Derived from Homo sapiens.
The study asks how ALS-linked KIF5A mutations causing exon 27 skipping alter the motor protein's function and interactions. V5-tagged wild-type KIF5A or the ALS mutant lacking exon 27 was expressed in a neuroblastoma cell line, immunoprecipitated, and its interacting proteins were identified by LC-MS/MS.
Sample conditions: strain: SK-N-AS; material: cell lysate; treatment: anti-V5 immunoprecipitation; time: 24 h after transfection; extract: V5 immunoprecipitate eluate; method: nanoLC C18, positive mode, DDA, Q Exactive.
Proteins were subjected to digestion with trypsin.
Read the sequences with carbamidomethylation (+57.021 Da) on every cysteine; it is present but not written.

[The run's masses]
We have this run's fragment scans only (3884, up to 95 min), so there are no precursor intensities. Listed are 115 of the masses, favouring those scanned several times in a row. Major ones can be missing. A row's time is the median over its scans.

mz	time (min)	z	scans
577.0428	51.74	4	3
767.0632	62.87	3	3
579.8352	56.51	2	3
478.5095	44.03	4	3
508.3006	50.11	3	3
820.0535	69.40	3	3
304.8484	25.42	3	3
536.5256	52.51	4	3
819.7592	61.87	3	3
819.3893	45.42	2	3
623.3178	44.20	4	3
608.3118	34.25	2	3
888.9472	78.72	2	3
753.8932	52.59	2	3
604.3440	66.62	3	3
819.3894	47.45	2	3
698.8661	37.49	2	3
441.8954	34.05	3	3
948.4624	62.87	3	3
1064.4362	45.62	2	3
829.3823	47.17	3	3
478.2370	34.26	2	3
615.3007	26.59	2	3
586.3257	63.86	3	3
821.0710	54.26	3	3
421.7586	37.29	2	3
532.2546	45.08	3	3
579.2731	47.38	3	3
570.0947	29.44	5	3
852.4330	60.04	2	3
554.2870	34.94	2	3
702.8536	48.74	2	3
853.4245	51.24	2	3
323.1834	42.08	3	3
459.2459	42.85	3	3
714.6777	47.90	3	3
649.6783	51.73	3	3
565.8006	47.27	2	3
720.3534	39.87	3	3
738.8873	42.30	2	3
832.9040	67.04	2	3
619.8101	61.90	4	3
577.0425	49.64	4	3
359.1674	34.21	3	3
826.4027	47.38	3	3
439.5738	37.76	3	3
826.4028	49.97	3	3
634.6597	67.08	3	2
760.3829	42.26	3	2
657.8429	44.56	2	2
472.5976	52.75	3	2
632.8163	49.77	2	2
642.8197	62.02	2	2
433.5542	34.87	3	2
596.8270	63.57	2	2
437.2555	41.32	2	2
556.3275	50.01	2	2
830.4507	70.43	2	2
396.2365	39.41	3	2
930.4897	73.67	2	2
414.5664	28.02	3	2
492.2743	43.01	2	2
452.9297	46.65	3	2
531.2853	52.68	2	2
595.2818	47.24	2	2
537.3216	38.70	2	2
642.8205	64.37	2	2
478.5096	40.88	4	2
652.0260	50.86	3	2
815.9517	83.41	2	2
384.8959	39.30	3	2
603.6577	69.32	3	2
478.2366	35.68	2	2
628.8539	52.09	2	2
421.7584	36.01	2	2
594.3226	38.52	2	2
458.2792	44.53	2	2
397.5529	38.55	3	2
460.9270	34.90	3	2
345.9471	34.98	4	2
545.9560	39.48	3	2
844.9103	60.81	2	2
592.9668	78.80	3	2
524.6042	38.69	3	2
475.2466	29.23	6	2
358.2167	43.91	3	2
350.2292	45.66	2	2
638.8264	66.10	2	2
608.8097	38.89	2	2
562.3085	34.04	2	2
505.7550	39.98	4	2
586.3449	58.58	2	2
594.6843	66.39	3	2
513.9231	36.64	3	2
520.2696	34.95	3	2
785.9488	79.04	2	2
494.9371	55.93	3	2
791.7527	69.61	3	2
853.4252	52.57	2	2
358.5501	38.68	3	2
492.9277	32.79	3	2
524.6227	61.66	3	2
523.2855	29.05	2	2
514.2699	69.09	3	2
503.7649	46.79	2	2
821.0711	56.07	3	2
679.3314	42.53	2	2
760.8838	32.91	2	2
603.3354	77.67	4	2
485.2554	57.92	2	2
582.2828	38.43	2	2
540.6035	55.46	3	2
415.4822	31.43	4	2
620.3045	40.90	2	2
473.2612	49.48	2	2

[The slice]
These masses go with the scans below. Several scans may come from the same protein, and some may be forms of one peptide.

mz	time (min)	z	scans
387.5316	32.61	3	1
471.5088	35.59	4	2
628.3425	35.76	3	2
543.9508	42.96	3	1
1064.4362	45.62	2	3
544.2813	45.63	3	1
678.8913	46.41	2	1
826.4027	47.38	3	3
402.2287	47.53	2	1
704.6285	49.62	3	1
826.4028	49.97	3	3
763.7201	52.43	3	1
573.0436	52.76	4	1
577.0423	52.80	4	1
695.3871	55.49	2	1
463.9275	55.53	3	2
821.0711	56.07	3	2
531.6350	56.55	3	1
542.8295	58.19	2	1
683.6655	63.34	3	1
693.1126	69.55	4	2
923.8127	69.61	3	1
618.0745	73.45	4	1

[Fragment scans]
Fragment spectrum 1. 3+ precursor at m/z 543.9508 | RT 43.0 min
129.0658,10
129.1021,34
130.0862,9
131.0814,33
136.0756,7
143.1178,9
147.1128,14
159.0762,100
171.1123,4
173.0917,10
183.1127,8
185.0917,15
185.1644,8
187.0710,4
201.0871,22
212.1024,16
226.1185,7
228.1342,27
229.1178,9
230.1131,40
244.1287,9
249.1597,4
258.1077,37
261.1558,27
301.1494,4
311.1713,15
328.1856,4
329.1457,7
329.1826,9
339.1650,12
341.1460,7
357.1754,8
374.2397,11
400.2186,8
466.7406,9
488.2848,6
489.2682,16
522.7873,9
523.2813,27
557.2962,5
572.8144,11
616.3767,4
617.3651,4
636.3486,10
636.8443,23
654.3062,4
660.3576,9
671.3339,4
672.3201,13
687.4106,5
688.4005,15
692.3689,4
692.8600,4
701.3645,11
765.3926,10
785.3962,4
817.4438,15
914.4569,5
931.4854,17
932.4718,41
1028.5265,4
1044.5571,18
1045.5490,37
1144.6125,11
Top hit: TGAEGAVLDEAKNINK (99%)
Source protein: Kinesin heavy chain isoform 5A (KIF5A, Q12840) (or a close relative)
Peak identities:
129.0658,10 n/a
129.1021,34 y1-H2O
130.0862,9 y1-NH3
131.0814,33 y2++
136.0756,7 n/a
143.1178,9 n/a
147.1128,14 y1
159.0762,100 b2
171.1123,4 n/a
173.0917,10 n/a
183.1127,8 n/a
185.0917,15 n/a
185.1644,8 n/a
187.0710,4 n/a
201.0871,22 n/a
212.1024,16 b3-H2O
226.1185,7 n/a
228.1342,27 int. GAV
229.1178,9 n/a
230.1131,40 b3
244.1287,9 y2-NH3
249.1597,4 n/a
258.1077,37 int. GAE
261.1558,27 y2
301.1494,4 n/a
311.1713,15 int. EAK-H2O
328.1856,4 int. VLD
329.1457,7 int. AEGA
329.1826,9 int. EAK
339.1650,12 n/a
341.1460,7 b4-H2O
357.1754,8 int. EGAV
374.2397,11 y3
400.2186,8 y7-NH3++
466.7406,9 n/a
488.2848,6 y4
489.2682,16 n/a
522.7873,9 y9++
523.2813,27 n/a
557.2962,5 n/a
572.8144,11 n/a
616.3767,4 y5
617.3651,4 n/a
636.3486,10 y12++
636.8443,23 n/a
654.3062,4 n/a
660.3576,9 n/a
671.3339,4 n/a
672.3201,13 n/a
687.4106,5 y6
688.4005,15 n/a
692.3689,4 n/a
692.8600,4 n/a
701.3645,11 n/a
765.3926,10 n/a
785.3962,4 n/a
817.4438,15 n/a
914.4569,5 y8-NH3
931.4854,17 y8
932.4718,41 n/a
1028.5265,4 n/a
1044.5571,18 n/a
1045.5490,37 n/a
1144.6125,11 n/a

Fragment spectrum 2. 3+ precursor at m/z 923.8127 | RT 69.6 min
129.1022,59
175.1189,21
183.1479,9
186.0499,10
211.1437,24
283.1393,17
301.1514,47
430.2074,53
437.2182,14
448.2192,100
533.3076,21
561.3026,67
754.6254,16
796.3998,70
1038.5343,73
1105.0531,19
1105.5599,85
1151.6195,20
Top hit: GDKFIPIFQGDDSVVIGGKPYVFDR (90%)
Source protein: Kinesin heavy chain isoform 5A (KIF5A, Q12840)
Peak identities:
129.1022,59 n/a
175.1189,21 y1
183.1479,9 int. IP-CO
186.0499,10 n/a
211.1437,24 int. IP
283.1393,17 b3-H2O
301.1514,47 b3
430.2074,53 b4-H2O
437.2182,14 y3
448.2192,100 b4
533.3076,21 a5
561.3026,67 b5
754.6254,16 n/a
796.3998,70 y6
1038.5343,73 y9
1105.0531,19 n/a
1105.5599,85 n/a
1151.6195,20 y10

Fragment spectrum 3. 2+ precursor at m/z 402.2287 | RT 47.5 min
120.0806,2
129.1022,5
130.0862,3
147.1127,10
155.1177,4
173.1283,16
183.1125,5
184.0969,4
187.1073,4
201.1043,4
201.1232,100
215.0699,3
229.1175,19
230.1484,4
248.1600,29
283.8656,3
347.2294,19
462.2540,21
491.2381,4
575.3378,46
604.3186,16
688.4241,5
Top hit: DLLDVTK (99%)
Source protein: Kinesin heavy chain isoform 5A (KIF5A, Q12840)
Peak identities:
120.0806,2 n/a
129.1022,5 y1-H2O
130.0862,3 y1-NH3
147.1127,10 y1
155.1177,4 n/a
173.1283,16 n/a
183.1125,5 n/a
184.0969,4 n/a
187.1073,4 n/a
201.1043,4 n/a
201.1232,100 a2
215.0699,3 n/a
229.1175,19 b2
230.1484,4 y2-H2O
248.1600,29 y2
283.8656,3 n/a
347.2294,19 y3
462.2540,21 y4
491.2381,4 n/a
575.3378,46 y5
604.3186,16 n/a
688.4241,5 y6

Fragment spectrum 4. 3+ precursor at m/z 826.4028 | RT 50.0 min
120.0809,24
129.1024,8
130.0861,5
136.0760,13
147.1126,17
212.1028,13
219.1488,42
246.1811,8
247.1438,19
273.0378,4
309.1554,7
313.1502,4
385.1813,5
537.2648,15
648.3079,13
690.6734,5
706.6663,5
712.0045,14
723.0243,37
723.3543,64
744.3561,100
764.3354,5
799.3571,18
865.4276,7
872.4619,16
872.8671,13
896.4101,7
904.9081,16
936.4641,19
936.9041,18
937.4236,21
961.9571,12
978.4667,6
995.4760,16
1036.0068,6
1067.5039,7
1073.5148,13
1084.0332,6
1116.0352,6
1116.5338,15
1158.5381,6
Top hit: VFPPNTTQEQVYHACAM[Oxidation]QIVK (90%)
Source protein: Kinesin heavy chain isoform 5A (KIF5A, Q12840)
Peak identities:
120.0809,24 imm(F)
129.1024,8 y1-H2O
130.0861,5 y1-NH3
136.0760,13 imm(Y)
147.1126,17 y1
212.1028,13 n/a
219.1488,42 a2
246.1811,8 y2
247.1438,19 b2
273.0378,4 n/a
309.1554,7 int. PPN
313.1502,4 int. PNT
385.1813,5 n/a
537.2648,15 y9++
648.3079,13 n/a
690.6734,5 n/a
706.6663,5 n/a
712.0045,14 y18+++
723.0243,37 n/a
723.3543,64 n/a
744.3561,100 y19+++
764.3354,5 n/a
799.3571,18 n/a
865.4276,7 y7
872.4619,16 y8-CH4SO
872.8671,13 n/a
896.4101,7 n/a
904.9081,16 n/a
936.4641,19 y8
936.9041,18 n/a
937.4236,21 n/a
961.9571,12 y16++
978.4667,6 n/a
995.4760,16 n/a
1036.0068,6 n/a
1067.5039,7 y18++
1073.5148,13 y9
1084.0332,6 y19-CH4SO++
1116.0352,6 y19++
1116.5338,15 y19++ 13C
1158.5381,6 n/a

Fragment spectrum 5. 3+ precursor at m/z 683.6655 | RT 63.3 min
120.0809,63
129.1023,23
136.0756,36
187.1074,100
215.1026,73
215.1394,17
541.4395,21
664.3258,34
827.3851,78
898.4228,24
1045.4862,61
Top hit: DVLAGYNGTIFAYGQTSSGK (90%)
Source protein: Kinesin heavy chain isoform 5A (KIF5A, Q12840)
Peak identities:
120.0809,63 imm(F)
129.1023,23 y1-H2O
136.0756,36 imm(Y)
187.1074,100 a2
215.1026,73 b2
215.1394,17 int. TI
541.4395,21 n/a
664.3258,34 y7
827.3851,78 y8
898.4228,24 y9
1045.4862,61 y10

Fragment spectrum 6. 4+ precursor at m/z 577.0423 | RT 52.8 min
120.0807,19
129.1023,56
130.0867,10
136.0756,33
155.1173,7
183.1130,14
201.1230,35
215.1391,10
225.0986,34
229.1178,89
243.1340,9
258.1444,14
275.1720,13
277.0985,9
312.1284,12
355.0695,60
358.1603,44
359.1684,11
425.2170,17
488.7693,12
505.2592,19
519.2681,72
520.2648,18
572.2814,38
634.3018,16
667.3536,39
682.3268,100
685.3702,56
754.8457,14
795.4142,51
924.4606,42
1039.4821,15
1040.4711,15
Top hit: SHSIFLINIKQENM[Oxidation]ETEQK (90%)
Source protein: Kinesin heavy chain isoform 5A (KIF5A, Q12840)
Peak identities:
120.0807,19 imm(F)
129.1023,56 y1-H2O
130.0867,10 y1-NH3
136.0756,33 n/a
155.1173,7 n/a
183.1130,14 n/a
201.1230,35 n/a
215.1391,10 n/a
225.0986,34 b2
229.1178,89 n/a
243.1340,9 n/a
258.1444,14 y2-NH3
275.1720,13 y2
277.0985,9 n/a
312.1284,12 b3
355.0695,60 n/a
358.1603,44 n/a
359.1684,11 n/a
425.2170,17 b4
488.7693,12 n/a
505.2592,19 y4
519.2681,72 n/a
520.2648,18 n/a
572.2814,38 b5
634.3018,16 y5
667.3536,39 b6-H2O
682.3268,100 n/a
685.3702,56 b6
754.8457,14 n/a
795.4142,51 n/a
924.4606,42 n/a
1039.4821,15 n/a
1040.4711,15 n/a

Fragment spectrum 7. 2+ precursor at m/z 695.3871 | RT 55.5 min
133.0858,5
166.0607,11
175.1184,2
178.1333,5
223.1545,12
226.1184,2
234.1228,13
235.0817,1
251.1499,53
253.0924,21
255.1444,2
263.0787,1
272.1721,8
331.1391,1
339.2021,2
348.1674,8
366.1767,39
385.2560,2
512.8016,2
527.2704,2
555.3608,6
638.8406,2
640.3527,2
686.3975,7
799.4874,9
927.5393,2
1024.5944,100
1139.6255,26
Top hit: LHDPQLMGIIPR (99%)
Source protein: Kinesin heavy chain isoform 5A (KIF5A, Q12840) (or a close relative)
Peak identities:
133.0858,5 n/a
166.0607,11 n/a
175.1184,2 y1
178.1333,5 n/a
223.1545,12 a2
226.1184,2 int. PQ
234.1228,13 n/a
235.0817,1 n/a
251.1499,53 b2
253.0924,21 int. HD
255.1444,2 y2-NH3
263.0787,1 n/a
272.1721,8 y2
331.1391,1 n/a
339.2021,2 int. PQL
348.1674,8 b3-H2O
366.1767,39 b3
385.2560,2 y3
512.8016,2 y9++
527.2704,2 n/a
555.3608,6 y5
638.8406,2 y11++
640.3527,2 n/a
686.3975,7 y6
799.4874,9 y7
927.5393,2 y8
1024.5944,100 y9
1139.6255,26 y10

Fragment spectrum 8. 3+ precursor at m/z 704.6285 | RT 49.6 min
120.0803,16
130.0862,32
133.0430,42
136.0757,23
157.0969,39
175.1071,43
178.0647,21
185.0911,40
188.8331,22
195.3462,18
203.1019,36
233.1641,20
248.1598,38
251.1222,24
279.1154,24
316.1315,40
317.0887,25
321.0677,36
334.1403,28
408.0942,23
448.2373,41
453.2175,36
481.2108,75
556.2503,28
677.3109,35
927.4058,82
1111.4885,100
Top hit: TTMFICCSPSSYNDAETK (90%)
Source protein: Kinesin heavy chain isoform 5A (KIF5A, Q12840)
Peak identities:
120.0803,16 imm(F)
130.0862,32 y1-NH3
133.0430,42 imm(C(cam))
136.0757,23 imm(Y)
157.0969,39 n/a
175.1071,43 a2
178.0647,21 n/a
185.0911,40 b2-H2O
188.8331,22 n/a
195.3462,18 n/a
203.1019,36 b2
233.1641,20 n/a
248.1598,38 y2
251.1222,24 int. MF-CO
279.1154,24 int. MF
316.1315,40 b3-H2O
317.0887,25 n/a
321.0677,36 int. CC
334.1403,28 b3
408.0942,23 n/a
448.2373,41 y4
453.2175,36 a4
481.2108,75 b4
556.2503,28 y10++
677.3109,35 y6
927.4058,82 y8
1111.4885,100 y10

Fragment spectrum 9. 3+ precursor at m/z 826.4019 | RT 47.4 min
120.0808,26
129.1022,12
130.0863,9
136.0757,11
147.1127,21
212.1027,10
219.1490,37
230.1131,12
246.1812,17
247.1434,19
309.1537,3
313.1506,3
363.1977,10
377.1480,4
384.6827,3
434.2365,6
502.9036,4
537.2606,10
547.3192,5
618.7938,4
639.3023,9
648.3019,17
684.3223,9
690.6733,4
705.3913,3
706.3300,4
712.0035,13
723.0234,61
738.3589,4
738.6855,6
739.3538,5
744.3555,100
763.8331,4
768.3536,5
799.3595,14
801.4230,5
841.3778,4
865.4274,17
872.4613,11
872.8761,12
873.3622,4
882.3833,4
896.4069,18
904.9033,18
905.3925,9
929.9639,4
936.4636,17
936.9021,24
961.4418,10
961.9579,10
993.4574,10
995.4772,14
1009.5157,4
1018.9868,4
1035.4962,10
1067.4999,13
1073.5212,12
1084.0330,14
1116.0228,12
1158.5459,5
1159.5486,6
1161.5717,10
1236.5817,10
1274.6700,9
Same precursor as scan 4, but 3 min earlier. Shared peaks include that scan's y8, y9, y9++, y16++, y18++, y18+++, y19++ and y19+++.
Top hit: VFPPNTTQEQVYHACAM[Oxidation]QIVK (99%)
Source protein: Kinesin heavy chain isoform 5A (KIF5A, Q12840)
Peak identities:
120.0808,26 imm(F)
129.1022,12 y1-H2O
130.0863,9 y1-NH3
136.0757,11 imm(Y)
147.1127,21 y1
212.1027,10 n/a
219.1490,37 a2
230.1131,12 n/a
246.1812,17 y2
247.1434,19 b2
309.1537,3 int. PPN
313.1506,3 int. PNT
363.1977,10 n/a
377.1480,4 n/a
384.6827,3 n/a
434.2365,6 n/a
502.9036,4 n/a
537.2606,10 y9++
547.3192,5 n/a
618.7938,4 y10++
639.3023,9 b6-NH3
648.3019,17 n/a
684.3223,9 n/a
690.6733,4 n/a
705.3913,3 y6
706.3300,4 n/a
712.0035,13 y18+++
723.0234,61 n/a
738.3589,4 n/a
738.6855,6 n/a
739.3538,5 n/a
744.3555,100 y19+++
763.8331,4 n/a
768.3536,5 n/a
799.3595,14 n/a
801.4230,5 y7-CH4SO
841.3778,4 n/a
865.4274,17 y7
872.4613,11 y8-CH4SO
872.8761,12 n/a
873.3622,4 n/a
882.3833,4 n/a
896.4069,18 n/a
904.9033,18 n/a
905.3925,9 n/a
929.9639,4 n/a
936.4636,17 y8
936.9021,24 n/a
961.4418,10 n/a
961.9579,10 y16++
993.4574,10 n/a
995.4772,14 n/a
1009.5157,4 y9-CH4SO
1018.9868,4 y17++
1035.4962,10 n/a
1067.4999,13 y18++
1073.5212,12 y9
1084.0330,14 y19-CH4SO++
1116.0228,12 y19++
1158.5459,5 n/a
1159.5486,6 n/a
1161.5717,10 n/a
1236.5817,10 y10
1274.6700,9 n/a

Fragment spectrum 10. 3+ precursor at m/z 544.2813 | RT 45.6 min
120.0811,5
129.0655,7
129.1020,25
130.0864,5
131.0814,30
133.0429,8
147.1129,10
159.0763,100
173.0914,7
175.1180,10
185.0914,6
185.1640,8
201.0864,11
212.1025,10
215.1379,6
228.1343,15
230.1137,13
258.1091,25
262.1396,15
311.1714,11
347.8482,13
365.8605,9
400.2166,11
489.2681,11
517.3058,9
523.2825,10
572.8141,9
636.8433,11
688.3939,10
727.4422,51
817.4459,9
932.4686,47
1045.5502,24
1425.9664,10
Relative to scan 1, the neutral mass is about 0.99 Da heavier. The peaks in common include that scan's b2, b3 and y1. Shifted by that mass, divided by the ion's charge: scan 1's y2 to 262.1396, y4 to 489.2681, y6 to 688.3939, y8 to 932.4686, y9++ to 523.2825.
Top hit: TGAEGAVLDEAKNIN[Deamidated]K (95%)
Source protein: Kinesin heavy chain isoform 5A (KIF5A, Q12840) (or a close relative)
Peak identities:
120.0811,5 n/a
129.0655,7 int. GA
129.1020,25 y1-H2O
130.0864,5 y1-NH3
131.0814,30 a2
133.0429,8 n/a
147.1129,10 y1
159.0763,100 b2
173.0914,7 int. AE-CO
175.1180,10 n/a
185.0914,6 n/a
185.1640,8 n/a
201.0864,11 int. AE
212.1025,10 b3-H2O
215.1379,6 n/a
228.1343,15 int. NI
230.1137,13 b3
258.1091,25 int. GAE
262.1396,15 y2
311.1714,11 n/a
347.8482,13 n/a
365.8605,9 n/a
400.2166,11 y7-H2O++
489.2681,11 y4
517.3058,9 n/a
523.2825,10 y9++
572.8141,9 y10++
636.8433,11 y12++
688.3939,10 y6
727.4422,51 n/a
817.4459,9 y7
932.4686,47 y8
1045.5502,24 y9
1425.9664,10 n/a

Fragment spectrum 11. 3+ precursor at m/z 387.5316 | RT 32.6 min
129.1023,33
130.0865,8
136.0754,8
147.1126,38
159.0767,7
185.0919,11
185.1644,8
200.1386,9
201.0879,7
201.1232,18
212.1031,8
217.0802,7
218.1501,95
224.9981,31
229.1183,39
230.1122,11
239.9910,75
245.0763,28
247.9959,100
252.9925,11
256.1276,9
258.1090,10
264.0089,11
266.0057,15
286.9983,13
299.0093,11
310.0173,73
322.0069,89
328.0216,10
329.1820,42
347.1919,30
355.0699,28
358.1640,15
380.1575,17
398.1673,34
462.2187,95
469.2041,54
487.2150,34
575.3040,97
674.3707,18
Against scan 1, the neutral mass is about 469.26 Da lighter. Shared peaks include that scan's b2, b3 and y1. Shifted by that mass: scan 1's y6 to 218.1501 (y2 here), y8 to 462.2187 (y4 here).
Top hit: TGAEGAVLDEAK (99%)
Source protein: Kinesin heavy chain isoform 5A (KIF5A, Q12840) (or a close relative)
Peak identities:
129.1023,33 y1-H2O
130.0865,8 y1-NH3
136.0754,8 n/a
147.1126,38 y1
159.0767,7 b2
185.0919,11 n/a
185.1644,8 n/a
200.1386,9 y2-H2O
201.0879,7 int. AE
201.1232,18 y2-NH3
212.1031,8 b3-H2O
217.0802,7 int. DE-CO
218.1501,95 y2
224.9981,31 n/a
229.1183,39 int. LD
230.1122,11 b3
239.9910,75 n/a
245.0763,28 int. DE
247.9959,100 n/a
252.9925,11 n/a
256.1276,9 n/a
258.1090,10 int. GAE
264.0089,11 n/a
266.0057,15 n/a
286.9983,13 n/a
299.0093,11 n/a
310.0173,73 n/a
322.0069,89 n/a
328.0216,10 n/a
329.1820,42 y3-H2O
347.1919,30 y3
355.0699,28 n/a
358.1640,15 n/a
380.1575,17 n/a
398.1673,34 b5-H2O
462.2187,95 y4
469.2041,54 b6-H2O
487.2150,34 b6
575.3040,97 y5
674.3707,18 y6

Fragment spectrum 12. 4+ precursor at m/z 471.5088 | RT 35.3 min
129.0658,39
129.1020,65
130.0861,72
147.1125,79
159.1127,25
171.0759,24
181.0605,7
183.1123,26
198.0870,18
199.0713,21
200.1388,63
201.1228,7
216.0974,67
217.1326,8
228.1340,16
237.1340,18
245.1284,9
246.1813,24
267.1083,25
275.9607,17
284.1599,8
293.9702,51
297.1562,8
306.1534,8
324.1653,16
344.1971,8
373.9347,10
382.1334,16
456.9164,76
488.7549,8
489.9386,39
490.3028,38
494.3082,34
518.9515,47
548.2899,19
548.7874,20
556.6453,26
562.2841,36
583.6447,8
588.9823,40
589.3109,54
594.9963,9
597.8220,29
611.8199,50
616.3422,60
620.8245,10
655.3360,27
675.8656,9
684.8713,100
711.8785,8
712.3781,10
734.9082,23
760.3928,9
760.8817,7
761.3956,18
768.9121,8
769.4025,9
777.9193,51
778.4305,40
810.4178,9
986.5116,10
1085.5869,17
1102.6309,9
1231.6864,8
Top hit: TNLSVHEDKNRVPFVK (99%)
Source protein: Kinesin heavy chain isoform 5A (KIF5A, Q12840)
Peak identities:
129.0658,39 n/a
129.1020,65 y1-H2O
130.0861,72 y1-NH3
147.1125,79 y1
159.1127,25 n/a
171.0759,24 n/a
181.0605,7 n/a
183.1123,26 int. LS-H2O
198.0870,18 b2-H2O
199.0713,21 b2-NH3
200.1388,63 int. NL-CO
201.1228,7 int. LS
216.0974,67 b2
217.1326,8 int. PF-CO
228.1340,16 int. NL
237.1340,18 int. VH
245.1284,9 int. PF
246.1813,24 y2
267.1083,25 int. HE
275.9607,17 n/a
284.1599,8 n/a
293.9702,51 n/a
297.1562,8 n/a
306.1534,8 int. SVH-H2O
324.1653,16 int. SVH
344.1971,8 int. VPF
373.9347,10 n/a
382.1334,16 int. HED
456.9164,76 y11+++
488.7549,8 n/a
489.9386,39 y12+++
490.3028,38 y4
494.3082,34 y8++
518.9515,47 y13+++
548.2899,19 n/a
548.7874,20 n/a
556.6453,26 y14+++
562.2841,36 n/a
583.6447,8 n/a
588.9823,40 n/a
589.3109,54 n/a
594.9963,9 n/a
597.8220,29 n/a
611.8199,50 n/a
616.3422,60 y10++
620.8245,10 n/a
655.3360,27 n/a
675.8656,9 y11-H2O++
684.8713,100 y11++
711.8785,8 n/a
712.3781,10 n/a
734.9082,23 n/a
760.3928,9 n/a
760.8817,7 n/a
761.3956,18 n/a
768.9121,8 y13-H2O++
769.4025,9 y13-NH3++
777.9193,51 y13++
778.4305,40 n/a
810.4178,9 b14-H2O++
986.5116,10 n/a
1085.5869,17 n/a
1102.6309,9 y9
1231.6864,8 y10

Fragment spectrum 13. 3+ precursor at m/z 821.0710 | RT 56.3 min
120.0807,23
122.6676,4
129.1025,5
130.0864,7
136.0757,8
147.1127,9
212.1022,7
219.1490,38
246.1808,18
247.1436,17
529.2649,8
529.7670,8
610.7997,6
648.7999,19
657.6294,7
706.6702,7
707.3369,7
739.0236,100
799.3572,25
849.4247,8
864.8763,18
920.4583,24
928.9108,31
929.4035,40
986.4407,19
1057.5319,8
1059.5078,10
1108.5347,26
Against scan 9, this peptide measures about 15.99 Da lighter. Shared peaks include scan 9's b2, y1 and y2. Shifted by that mass, divided by the ion's charge: that scan's y7 to 849.4247, y8 to 920.4583, y9 to 1057.5319, y9++ to 529.2649, y10++ to 610.7997.
Top hit: VFPPNTTQEQVYHACAMQIVK (90%)
Source protein: Kinesin heavy chain isoform 5A (KIF5A, Q12840)
Peak identities:
120.0807,23 imm(F)
122.6676,4 n/a
129.1025,5 y1-H2O
130.0864,7 y1-NH3
136.0757,8 imm(Y)
147.1127,9 y1
212.1022,7 int. PN
219.1490,38 a2
246.1808,18 y2
247.1436,17 b2
529.2649,8 y9++
529.7670,8 y9++ 13C
610.7997,6 y10++
648.7999,19 n/a
657.6294,7 n/a
706.6702,7 y18+++
707.3369,7 n/a
739.0236,100 y19+++
799.3572,25 n/a
849.4247,8 y7
864.8763,18 n/a
920.4583,24 y8
928.9108,31 n/a
929.4035,40 n/a
986.4407,19 n/a
1057.5319,8 y9
1059.5078,10 y18++
1108.5347,26 b19++

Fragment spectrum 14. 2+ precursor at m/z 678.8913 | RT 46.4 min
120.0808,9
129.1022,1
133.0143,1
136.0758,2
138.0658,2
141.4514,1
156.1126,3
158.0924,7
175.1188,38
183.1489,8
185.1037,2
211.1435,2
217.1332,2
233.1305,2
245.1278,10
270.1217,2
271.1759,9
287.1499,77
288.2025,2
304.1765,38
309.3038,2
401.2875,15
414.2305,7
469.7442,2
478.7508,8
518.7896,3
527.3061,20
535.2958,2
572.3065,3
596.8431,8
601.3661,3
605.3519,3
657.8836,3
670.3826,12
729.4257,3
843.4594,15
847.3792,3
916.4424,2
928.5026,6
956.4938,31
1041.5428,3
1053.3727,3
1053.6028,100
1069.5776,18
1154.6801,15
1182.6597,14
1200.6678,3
Top hit: FRPLNQAEILR (99%)
Source protein: Kinesin heavy chain isoform 5A (KIF5A, Q12840)
Peak identities:
120.0808,9 imm(F)
129.1022,1 n/a
133.0143,1 n/a
136.0758,2 n/a
138.0658,2 n/a
141.4514,1 n/a
156.1126,3 n/a
158.0924,7 y1-NH3
175.1188,38 y1
183.1489,8 int. PL-CO
185.1037,2 n/a
211.1435,2 int. PL
217.1332,2 n/a
233.1305,2 n/a
245.1278,10 n/a
270.1217,2 n/a
271.1759,9 y2-NH3
287.1499,77 b2-NH3
288.2025,2 y2
304.1765,38 b2
309.3038,2 n/a
401.2875,15 y3
414.2305,7 b7++
469.7442,2 b8-H2O++
478.7508,8 b8++
518.7896,3 y9-NH3++
527.3061,20 y9++
535.2958,2 b9++
572.3065,3 n/a
596.8431,8 y10-NH3++
601.3661,3 y5
605.3519,3 y10++
657.8836,3 n/a
670.3826,12 parent-NH3++
729.4257,3 y6
843.4594,15 y7
847.3792,3 n/a
916.4424,2 n/a
928.5026,6 a8
956.4938,31 b8
1041.5428,3 n/a
1053.3727,3 n/a
1053.6028,100 y9
1069.5776,18 b9
1154.6801,15 n/a
1182.6597,14 b10
1200.6678,3 n/a

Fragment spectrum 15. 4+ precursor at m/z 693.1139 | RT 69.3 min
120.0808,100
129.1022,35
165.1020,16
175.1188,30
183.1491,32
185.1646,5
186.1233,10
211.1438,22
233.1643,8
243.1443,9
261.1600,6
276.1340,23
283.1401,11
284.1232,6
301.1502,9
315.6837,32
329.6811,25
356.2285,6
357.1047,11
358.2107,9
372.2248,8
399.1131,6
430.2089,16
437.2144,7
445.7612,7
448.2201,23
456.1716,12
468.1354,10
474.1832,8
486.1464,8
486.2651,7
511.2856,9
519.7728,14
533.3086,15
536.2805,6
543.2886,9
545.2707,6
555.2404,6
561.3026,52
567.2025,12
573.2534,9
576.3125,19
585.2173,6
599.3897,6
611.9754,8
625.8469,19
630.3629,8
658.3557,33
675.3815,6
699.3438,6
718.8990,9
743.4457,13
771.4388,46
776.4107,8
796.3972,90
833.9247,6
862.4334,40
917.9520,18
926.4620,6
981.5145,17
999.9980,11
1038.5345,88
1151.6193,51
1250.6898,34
The same neutral mass as scan 2, in a different charge state and at about the same time. Shared peaks include scan 2's b3, b4, b5, y1, y3, y6, y9 and y10.
Top hit: GDKFIPIFQGDDSVVIGGKPYVFDR (99%)
Source protein: Kinesin heavy chain isoform 5A (KIF5A, Q12840)
Peak identities:
120.0808,100 imm(F)
129.1022,35 n/a
165.1020,16 n/a
175.1188,30 y1
183.1491,32 int. IP-CO
185.1646,5 n/a
186.1233,10 int. GK
211.1438,22 int. IP
233.1643,8 int. FI-CO
243.1443,9 int. GGK
261.1600,6 int. FI
276.1340,23 int. FQ
283.1401,11 b3-H2O
284.1232,6 b3-NH3
301.1502,9 b3
315.6837,32 n/a
329.6811,25 b6++
356.2285,6 int. IGGK
357.1047,11 n/a
358.2107,9 int. FIP
372.2248,8 n/a
399.1131,6 n/a
430.2089,16 b4-H2O
437.2144,7 y3
445.7612,7 n/a
448.2201,23 b4
456.1716,12 n/a
468.1354,10 n/a
474.1832,8 n/a
486.1464,8 n/a
486.2651,7 n/a
511.2856,9 n/a
519.7728,14 y9++
533.3086,15 a5
536.2805,6 y4
543.2886,9 b5-H2O
545.2707,6 n/a
555.2404,6 n/a
561.3026,52 b5
567.2025,12 n/a
573.2534,9 n/a
576.3125,19 y10++
585.2173,6 n/a
599.3897,6 n/a
611.9754,8 n/a
625.8469,19 y11++
630.3629,8 a6
658.3557,33 b6
675.3815,6 y12++
699.3438,6 y5
718.8990,9 y13++
743.4457,13 a7
771.4388,46 b7
776.4107,8 y14++
796.3972,90 y6
833.9247,6 y15++
862.4334,40 y16++
917.9520,18 y17-NH3++
926.4620,6 y17++
981.5145,17 y8
999.9980,11 y18++
1038.5345,88 y9
1151.6193,51 y10
1250.6898,34 y11

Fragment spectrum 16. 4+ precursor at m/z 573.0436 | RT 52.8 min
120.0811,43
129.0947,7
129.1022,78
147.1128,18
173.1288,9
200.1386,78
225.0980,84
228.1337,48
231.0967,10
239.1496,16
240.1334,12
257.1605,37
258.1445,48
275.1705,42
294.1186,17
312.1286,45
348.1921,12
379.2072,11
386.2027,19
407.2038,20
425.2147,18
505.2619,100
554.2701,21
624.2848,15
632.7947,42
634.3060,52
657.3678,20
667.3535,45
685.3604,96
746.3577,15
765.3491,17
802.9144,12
Compared with scan 6, this peptide measures about 15.99 Da lighter. Recurring here: scan 6's b2, b3, b4, b6, y2, y4 and y5.
Top hit: SHSIFLINIKQENMETEQK (99%)
Source protein: Kinesin heavy chain isoform 5A (KIF5A, Q12840)
Peak identities:
120.0811,43 imm(F)
129.0947,7 n/a
129.1022,78 y1-H2O
147.1128,18 y1
173.1288,9 n/a
200.1386,78 int. IN-CO
225.0980,84 b2
228.1337,48 int. IN
231.0967,10 int. ET
239.1496,16 n/a
240.1334,12 n/a
257.1605,37 y2-H2O
258.1445,48 y2-NH3
275.1705,42 y2
294.1186,17 b3-H2O
312.1286,45 b3
348.1921,12 int. SIF
379.2072,11 n/a
386.2027,19 y3-H2O
407.2038,20 b4-H2O
425.2147,18 b4
505.2619,100 y4
554.2701,21 b5-H2O
624.2848,15 y10-NH3++
632.7947,42 y10++
634.3060,52 y5
657.3678,20 a6
667.3535,45 b6-H2O
685.3604,96 b6
746.3577,15 y12++
765.3491,17 y6
802.9144,12 n/a

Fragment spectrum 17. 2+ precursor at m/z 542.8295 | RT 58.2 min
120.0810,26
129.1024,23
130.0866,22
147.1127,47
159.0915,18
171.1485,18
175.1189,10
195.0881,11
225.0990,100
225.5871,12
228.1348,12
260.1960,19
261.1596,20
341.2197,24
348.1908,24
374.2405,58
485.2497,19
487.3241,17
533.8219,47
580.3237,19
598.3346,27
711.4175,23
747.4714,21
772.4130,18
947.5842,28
Top hit: HSIFLINIK (99%)
Source protein: Kinesin heavy chain isoform 5A (KIF5A, Q12840) (or a close relative)
Peak identities:
120.0810,26 imm(F)
129.1024,23 y1-H2O
130.0866,22 y1-NH3
147.1127,47 y1
159.0915,18 n/a
171.1485,18 n/a
175.1189,10 n/a
195.0881,11 n/a
225.0990,100 b2
225.5871,12 n/a
228.1348,12 int. IN
260.1960,19 y2
261.1596,20 int. IF
341.2197,24 int. LIN
348.1908,24 int. SIF
374.2405,58 y3
485.2497,19 b4
487.3241,17 y4
533.8219,47 parent-H2O++
580.3237,19 b5-H2O
598.3346,27 b5
711.4175,23 b6
747.4714,21 y6
772.4130,18 n/a
947.5842,28 y8

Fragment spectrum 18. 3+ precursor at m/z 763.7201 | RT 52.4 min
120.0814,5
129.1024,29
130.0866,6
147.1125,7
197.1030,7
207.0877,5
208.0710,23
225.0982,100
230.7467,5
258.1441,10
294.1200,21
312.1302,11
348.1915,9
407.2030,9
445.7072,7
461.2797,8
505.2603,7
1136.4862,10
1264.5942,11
The same neutral mass as scan 16, in a different charge state and at about the same time. Shared peaks include scan 16's b2, b3, y1 and y4.
Top hit: SHSIFLINIKQENMETEQK (90%)
Source protein: Kinesin heavy chain isoform 5A (KIF5A, Q12840)
Peak identities:
120.0814,5 imm(F)
129.1024,29 y1-H2O
130.0866,6 y1-NH3
147.1125,7 y1
197.1030,7 a2
207.0877,5 b2-H2O
208.0710,23 n/a
225.0982,100 b2
230.7467,5 n/a
258.1441,10 y2-NH3
294.1200,21 b3-H2O
312.1302,11 b3
348.1915,9 int. SIF
407.2030,9 b4-H2O
445.7072,7 n/a
461.2797,8 n/a
505.2603,7 y4
1136.4862,10 y9
1264.5942,11 n/a

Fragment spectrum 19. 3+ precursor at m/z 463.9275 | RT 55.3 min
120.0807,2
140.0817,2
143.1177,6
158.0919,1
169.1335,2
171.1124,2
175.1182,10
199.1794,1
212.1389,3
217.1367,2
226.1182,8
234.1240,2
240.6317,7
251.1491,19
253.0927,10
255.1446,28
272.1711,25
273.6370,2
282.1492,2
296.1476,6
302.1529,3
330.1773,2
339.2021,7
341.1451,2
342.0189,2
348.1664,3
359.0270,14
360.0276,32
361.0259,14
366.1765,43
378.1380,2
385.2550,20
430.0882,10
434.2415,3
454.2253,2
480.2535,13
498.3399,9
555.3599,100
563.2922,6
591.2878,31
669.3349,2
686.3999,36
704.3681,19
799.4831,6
The same neutral mass as scan 7, at another charge and at about the same time. The peaks in common include that scan's b2, b3, y1, y2, y3, y5, y6 and y7.
Top hit: LHDPQLMGIIPR (99%)
Source protein: Kinesin heavy chain isoform 5A (KIF5A, Q12840) (or a close relative)
Peak identities:
120.0807,2 n/a
140.0817,2 n/a
143.1177,6 int. GI-CO
158.0919,1 y1-NH3
169.1335,2 n/a
171.1124,2 int. GI
175.1182,10 y1
199.1794,1 n/a
212.1389,3 n/a
217.1367,2 n/a
226.1182,8 int. PQ
234.1240,2 n/a
240.6317,7 n/a
251.1491,19 b2
253.0927,10 int. HD
255.1446,28 y2-NH3
272.1711,25 y2
273.6370,2 n/a
282.1492,2 n/a
296.1476,6 b5++
302.1529,3 int. LMG
330.1773,2 n/a
339.2021,7 int. PQL
341.1451,2 int. DPQ
342.0189,2 n/a
348.1664,3 b3-H2O
359.0270,14 n/a
360.0276,32 n/a
361.0259,14 n/a
366.1765,43 b3
378.1380,2 n/a
385.2550,20 y3
430.0882,10 n/a
434.2415,3 n/a
454.2253,2 int. DPQL
480.2535,13 n/a
498.3399,9 y4
555.3599,100 y5
563.2922,6 a5
591.2878,31 b5
669.3349,2 n/a
686.3999,36 y6
704.3681,19 b6
799.4831,6 y7

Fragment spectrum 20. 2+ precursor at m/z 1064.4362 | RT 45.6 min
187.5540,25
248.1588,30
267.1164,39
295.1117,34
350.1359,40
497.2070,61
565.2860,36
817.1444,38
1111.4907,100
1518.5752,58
Compared with scan 8, this peptide measures about 15.99 Da heavier. The peaks in common include scan 8's y2 and y10. Shifted by that mass: scan 8's b3 to 350.1359, b4 to 497.2070.
Top hit: TTM[Oxidation]FICCSPSSYNDAETK (90%)
Source protein: Kinesin heavy chain isoform 5A (KIF5A, Q12840)
Peak identities:
187.5540,25 n/a
248.1588,30 y2
267.1164,39 int. M[Oxidation]F-CO
295.1117,34 int. M[Oxidation]F
350.1359,40 b3
497.2070,61 b4
565.2860,36 n/a
817.1444,38 n/a
1111.4907,100 y10
1518.5752,58 y13

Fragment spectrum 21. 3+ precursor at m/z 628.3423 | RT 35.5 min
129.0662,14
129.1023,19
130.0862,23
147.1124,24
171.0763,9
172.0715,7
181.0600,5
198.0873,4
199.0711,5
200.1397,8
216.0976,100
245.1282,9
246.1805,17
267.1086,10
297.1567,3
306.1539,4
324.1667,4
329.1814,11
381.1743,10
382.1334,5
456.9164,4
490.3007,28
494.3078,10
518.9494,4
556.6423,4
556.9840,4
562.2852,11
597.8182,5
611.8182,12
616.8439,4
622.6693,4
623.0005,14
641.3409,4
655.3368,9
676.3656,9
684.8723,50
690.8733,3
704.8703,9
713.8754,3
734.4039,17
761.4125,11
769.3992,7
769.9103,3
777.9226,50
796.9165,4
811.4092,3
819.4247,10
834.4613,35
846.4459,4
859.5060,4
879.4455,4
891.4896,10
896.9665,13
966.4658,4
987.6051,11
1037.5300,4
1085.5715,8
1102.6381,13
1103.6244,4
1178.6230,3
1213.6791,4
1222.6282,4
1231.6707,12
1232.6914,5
Same neutral mass as scan 12, in a different charge state and at about the same time. Shared peaks include that scan's y4, y8++, y9, y10, y11++, y13++, y13+++ and y14+++.
Top hit: TNLSVHEDKNRVPFVK (99%)
Source protein: Kinesin heavy chain isoform 5A (KIF5A, Q12840)
Peak identities:
129.0662,14 n/a
129.1023,19 y1-H2O
130.0862,23 y1-NH3
147.1124,24 y1
171.0763,9 n/a
172.0715,7 n/a
181.0600,5 n/a
198.0873,4 b2-H2O
199.0711,5 b2-NH3
200.1397,8 n/a
216.0976,100 b2
245.1282,9 int. PF
246.1805,17 y2
267.1086,10 int. HE
297.1567,3 n/a
306.1539,4 int. SVH-H2O
324.1667,4 int. SVH
329.1814,11 b3
381.1743,10 n/a
382.1334,5 int. HED
456.9164,4 n/a
490.3007,28 y4
494.3078,10 y8++
518.9494,4 y13+++
556.6423,4 y14+++
556.9840,4 n/a
562.2852,11 n/a
597.8182,5 n/a
611.8182,12 n/a
616.8439,4 n/a
622.6693,4 parent-NH3+++
623.0005,14 n/a
641.3409,4 n/a
655.3368,9 n/a
676.3656,9 y11-NH3++
684.8723,50 y11++
690.8733,3 n/a
704.8703,9 n/a
713.8754,3 n/a
734.4039,17 y12++
761.4125,11 n/a
769.3992,7 y13-NH3++
769.9103,3 n/a
777.9226,50 y13++
796.9165,4 n/a
811.4092,3 n/a
819.4247,10 b14++
834.4613,35 y14++
846.4459,4 n/a
859.5060,4 y7
879.4455,4 n/a
891.4896,10 y15++
896.9665,13 n/a
966.4658,4 n/a
987.6051,11 y8
1037.5300,4 n/a
1085.5715,8 n/a
1102.6381,13 y9
1103.6244,4 n/a
1178.6230,3 n/a
1213.6791,4 y10-H2O
1222.6282,4 n/a
1231.6707,12 y10
1232.6914,5 n/a

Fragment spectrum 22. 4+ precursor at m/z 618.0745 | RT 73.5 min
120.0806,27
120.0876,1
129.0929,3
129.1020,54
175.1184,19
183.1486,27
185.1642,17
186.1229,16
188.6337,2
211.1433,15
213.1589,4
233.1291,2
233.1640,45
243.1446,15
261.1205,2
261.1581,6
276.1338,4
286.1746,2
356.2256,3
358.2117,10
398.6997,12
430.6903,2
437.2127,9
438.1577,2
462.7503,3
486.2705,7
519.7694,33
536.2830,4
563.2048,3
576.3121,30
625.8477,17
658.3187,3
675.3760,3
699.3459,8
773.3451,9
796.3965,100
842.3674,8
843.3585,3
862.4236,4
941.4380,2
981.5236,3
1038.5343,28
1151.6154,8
Compared with scan 2, this peptide measures about 300.15 Da lighter. The peaks in common include scan 2's y1, y3, y6, y9 and y10. Shifted by that mass: that scan's b5 to 261.1581 (b2 here).
Top hit: FIPIFQGDDSVVIGGKPYVFDR (99%)
Source protein: Kinesin heavy chain isoform 5A (KIF5A, Q12840)
Peak identities:
120.0806,27 imm(F)
120.0876,1 n/a
129.0929,3 n/a
129.1020,54 n/a
175.1184,19 y1
183.1486,27 int. IP-CO
185.1642,17 int. VI-CO
186.1229,16 int. GK
188.6337,2 n/a
211.1433,15 int. IP
213.1589,4 int. VI
233.1291,2 int. PY-CO
233.1640,45 a2
243.1446,15 b2-H2O
261.1205,2 int. PY
261.1581,6 b2
276.1338,4 int. FQ
286.1746,2 int. SVV
356.2256,3 int. IGGK
358.2117,10 b3
398.6997,12 y6++
430.6903,2 n/a
437.2127,9 y3
438.1577,2 n/a
462.7503,3 y7++
486.2705,7 int. PIFQ
519.7694,33 y9++
536.2830,4 y4
563.2048,3 n/a
576.3121,30 y10++
625.8477,17 y11++
658.3187,3 int. PIFQGD
675.3760,3 y12++
699.3459,8 y5
773.3451,9 n/a
796.3965,100 y6
842.3674,8 n/a
843.3585,3 n/a
862.4236,4 y16++
941.4380,2 n/a
981.5236,3 y8
1038.5343,28 y9
1151.6154,8 y10

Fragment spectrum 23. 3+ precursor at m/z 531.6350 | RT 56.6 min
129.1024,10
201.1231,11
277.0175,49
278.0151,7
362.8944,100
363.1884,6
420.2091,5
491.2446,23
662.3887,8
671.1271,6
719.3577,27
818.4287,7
Top hit: LSGKLYLVDLAGSEK (99%)
Source protein: Kinesin heavy chain isoform 5A (KIF5A, Q12840) (or a close relative)
Peak identities:
129.1024,10 y1-H2O
201.1231,11 b2
277.0175,49 n/a
278.0151,7 n/a
362.8944,100 n/a
363.1884,6 y3
420.2091,5 y4
491.2446,23 y5
662.3887,8 b6
671.1271,6 n/a
719.3577,27 y7
818.4287,7 y8

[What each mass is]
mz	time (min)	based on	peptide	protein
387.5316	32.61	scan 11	TGAEGAVLDEAK	KIF5A (or a close relative)
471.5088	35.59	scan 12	TNLSVHEDKNRVPFVK	KIF5A
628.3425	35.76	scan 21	TNLSVHEDKNRVPFVK	KIF5A
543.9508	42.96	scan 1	TGAEGAVLDEAKNINK	KIF5A (or a close relative)
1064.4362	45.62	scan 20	TTM[Oxidation]FICCSPSSYNDAETK	KIF5A
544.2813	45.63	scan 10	TGAEGAVLDEAKNIN[Deamidated]K	KIF5A (or a close relative)
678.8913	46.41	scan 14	FRPLNQAEILR	KIF5A
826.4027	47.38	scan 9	VFPPNTTQEQVYHACAM[Oxidation]QIVK	KIF5A
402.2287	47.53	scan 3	DLLDVTK	KIF5A
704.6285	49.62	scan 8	TTMFICCSPSSYNDAETK	KIF5A
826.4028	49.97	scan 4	VFPPNTTQEQVYHACAM[Oxidation]QIVK	KIF5A
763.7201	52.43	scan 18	SHSIFLINIKQENMETEQK	KIF5A
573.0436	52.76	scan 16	SHSIFLINIKQENMETEQK	KIF5A
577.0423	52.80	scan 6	SHSIFLINIKQENM[Oxidation]ETEQK	KIF5A
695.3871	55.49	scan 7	LHDPQLMGIIPR	KIF5A (or a close relative)
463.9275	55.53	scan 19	LHDPQLMGIIPR	KIF5A (or a close relative)
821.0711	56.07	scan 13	VFPPNTTQEQVYHACAMQIVK	KIF5A
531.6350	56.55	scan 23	LSGKLYLVDLAGSEK	KIF5A (or a close relative)
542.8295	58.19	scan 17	HSIFLINIK	KIF5A (or a close relative)
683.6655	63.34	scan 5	DVLAGYNGTIFAYGQTSSGK	KIF5A
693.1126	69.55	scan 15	GDKFIPIFQGDDSVVIGGKPYVFDR	KIF5A
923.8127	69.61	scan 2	GDKFIPIFQGDDSVVIGGKPYVFDR	KIF5A
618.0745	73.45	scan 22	FIPIFQGDDSVVIGGKPYVFDR	KIF5A

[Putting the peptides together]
- Scans 1, 2, 3, 4, 5, 6, 7, 8, 9, 10, 11, 12, 13, 14, 15, 16, 17, 18, 19, 20, 21, 22 and 23: 14 peptides of Kinesin heavy chain isoform 5A (KIF5A, Q12840). These scans cover residues 16-92, 100-111, 145-167, 205-238, 242-257 and 298-315 of its 1032 residues. 5 of the peptides could also come from a close relative.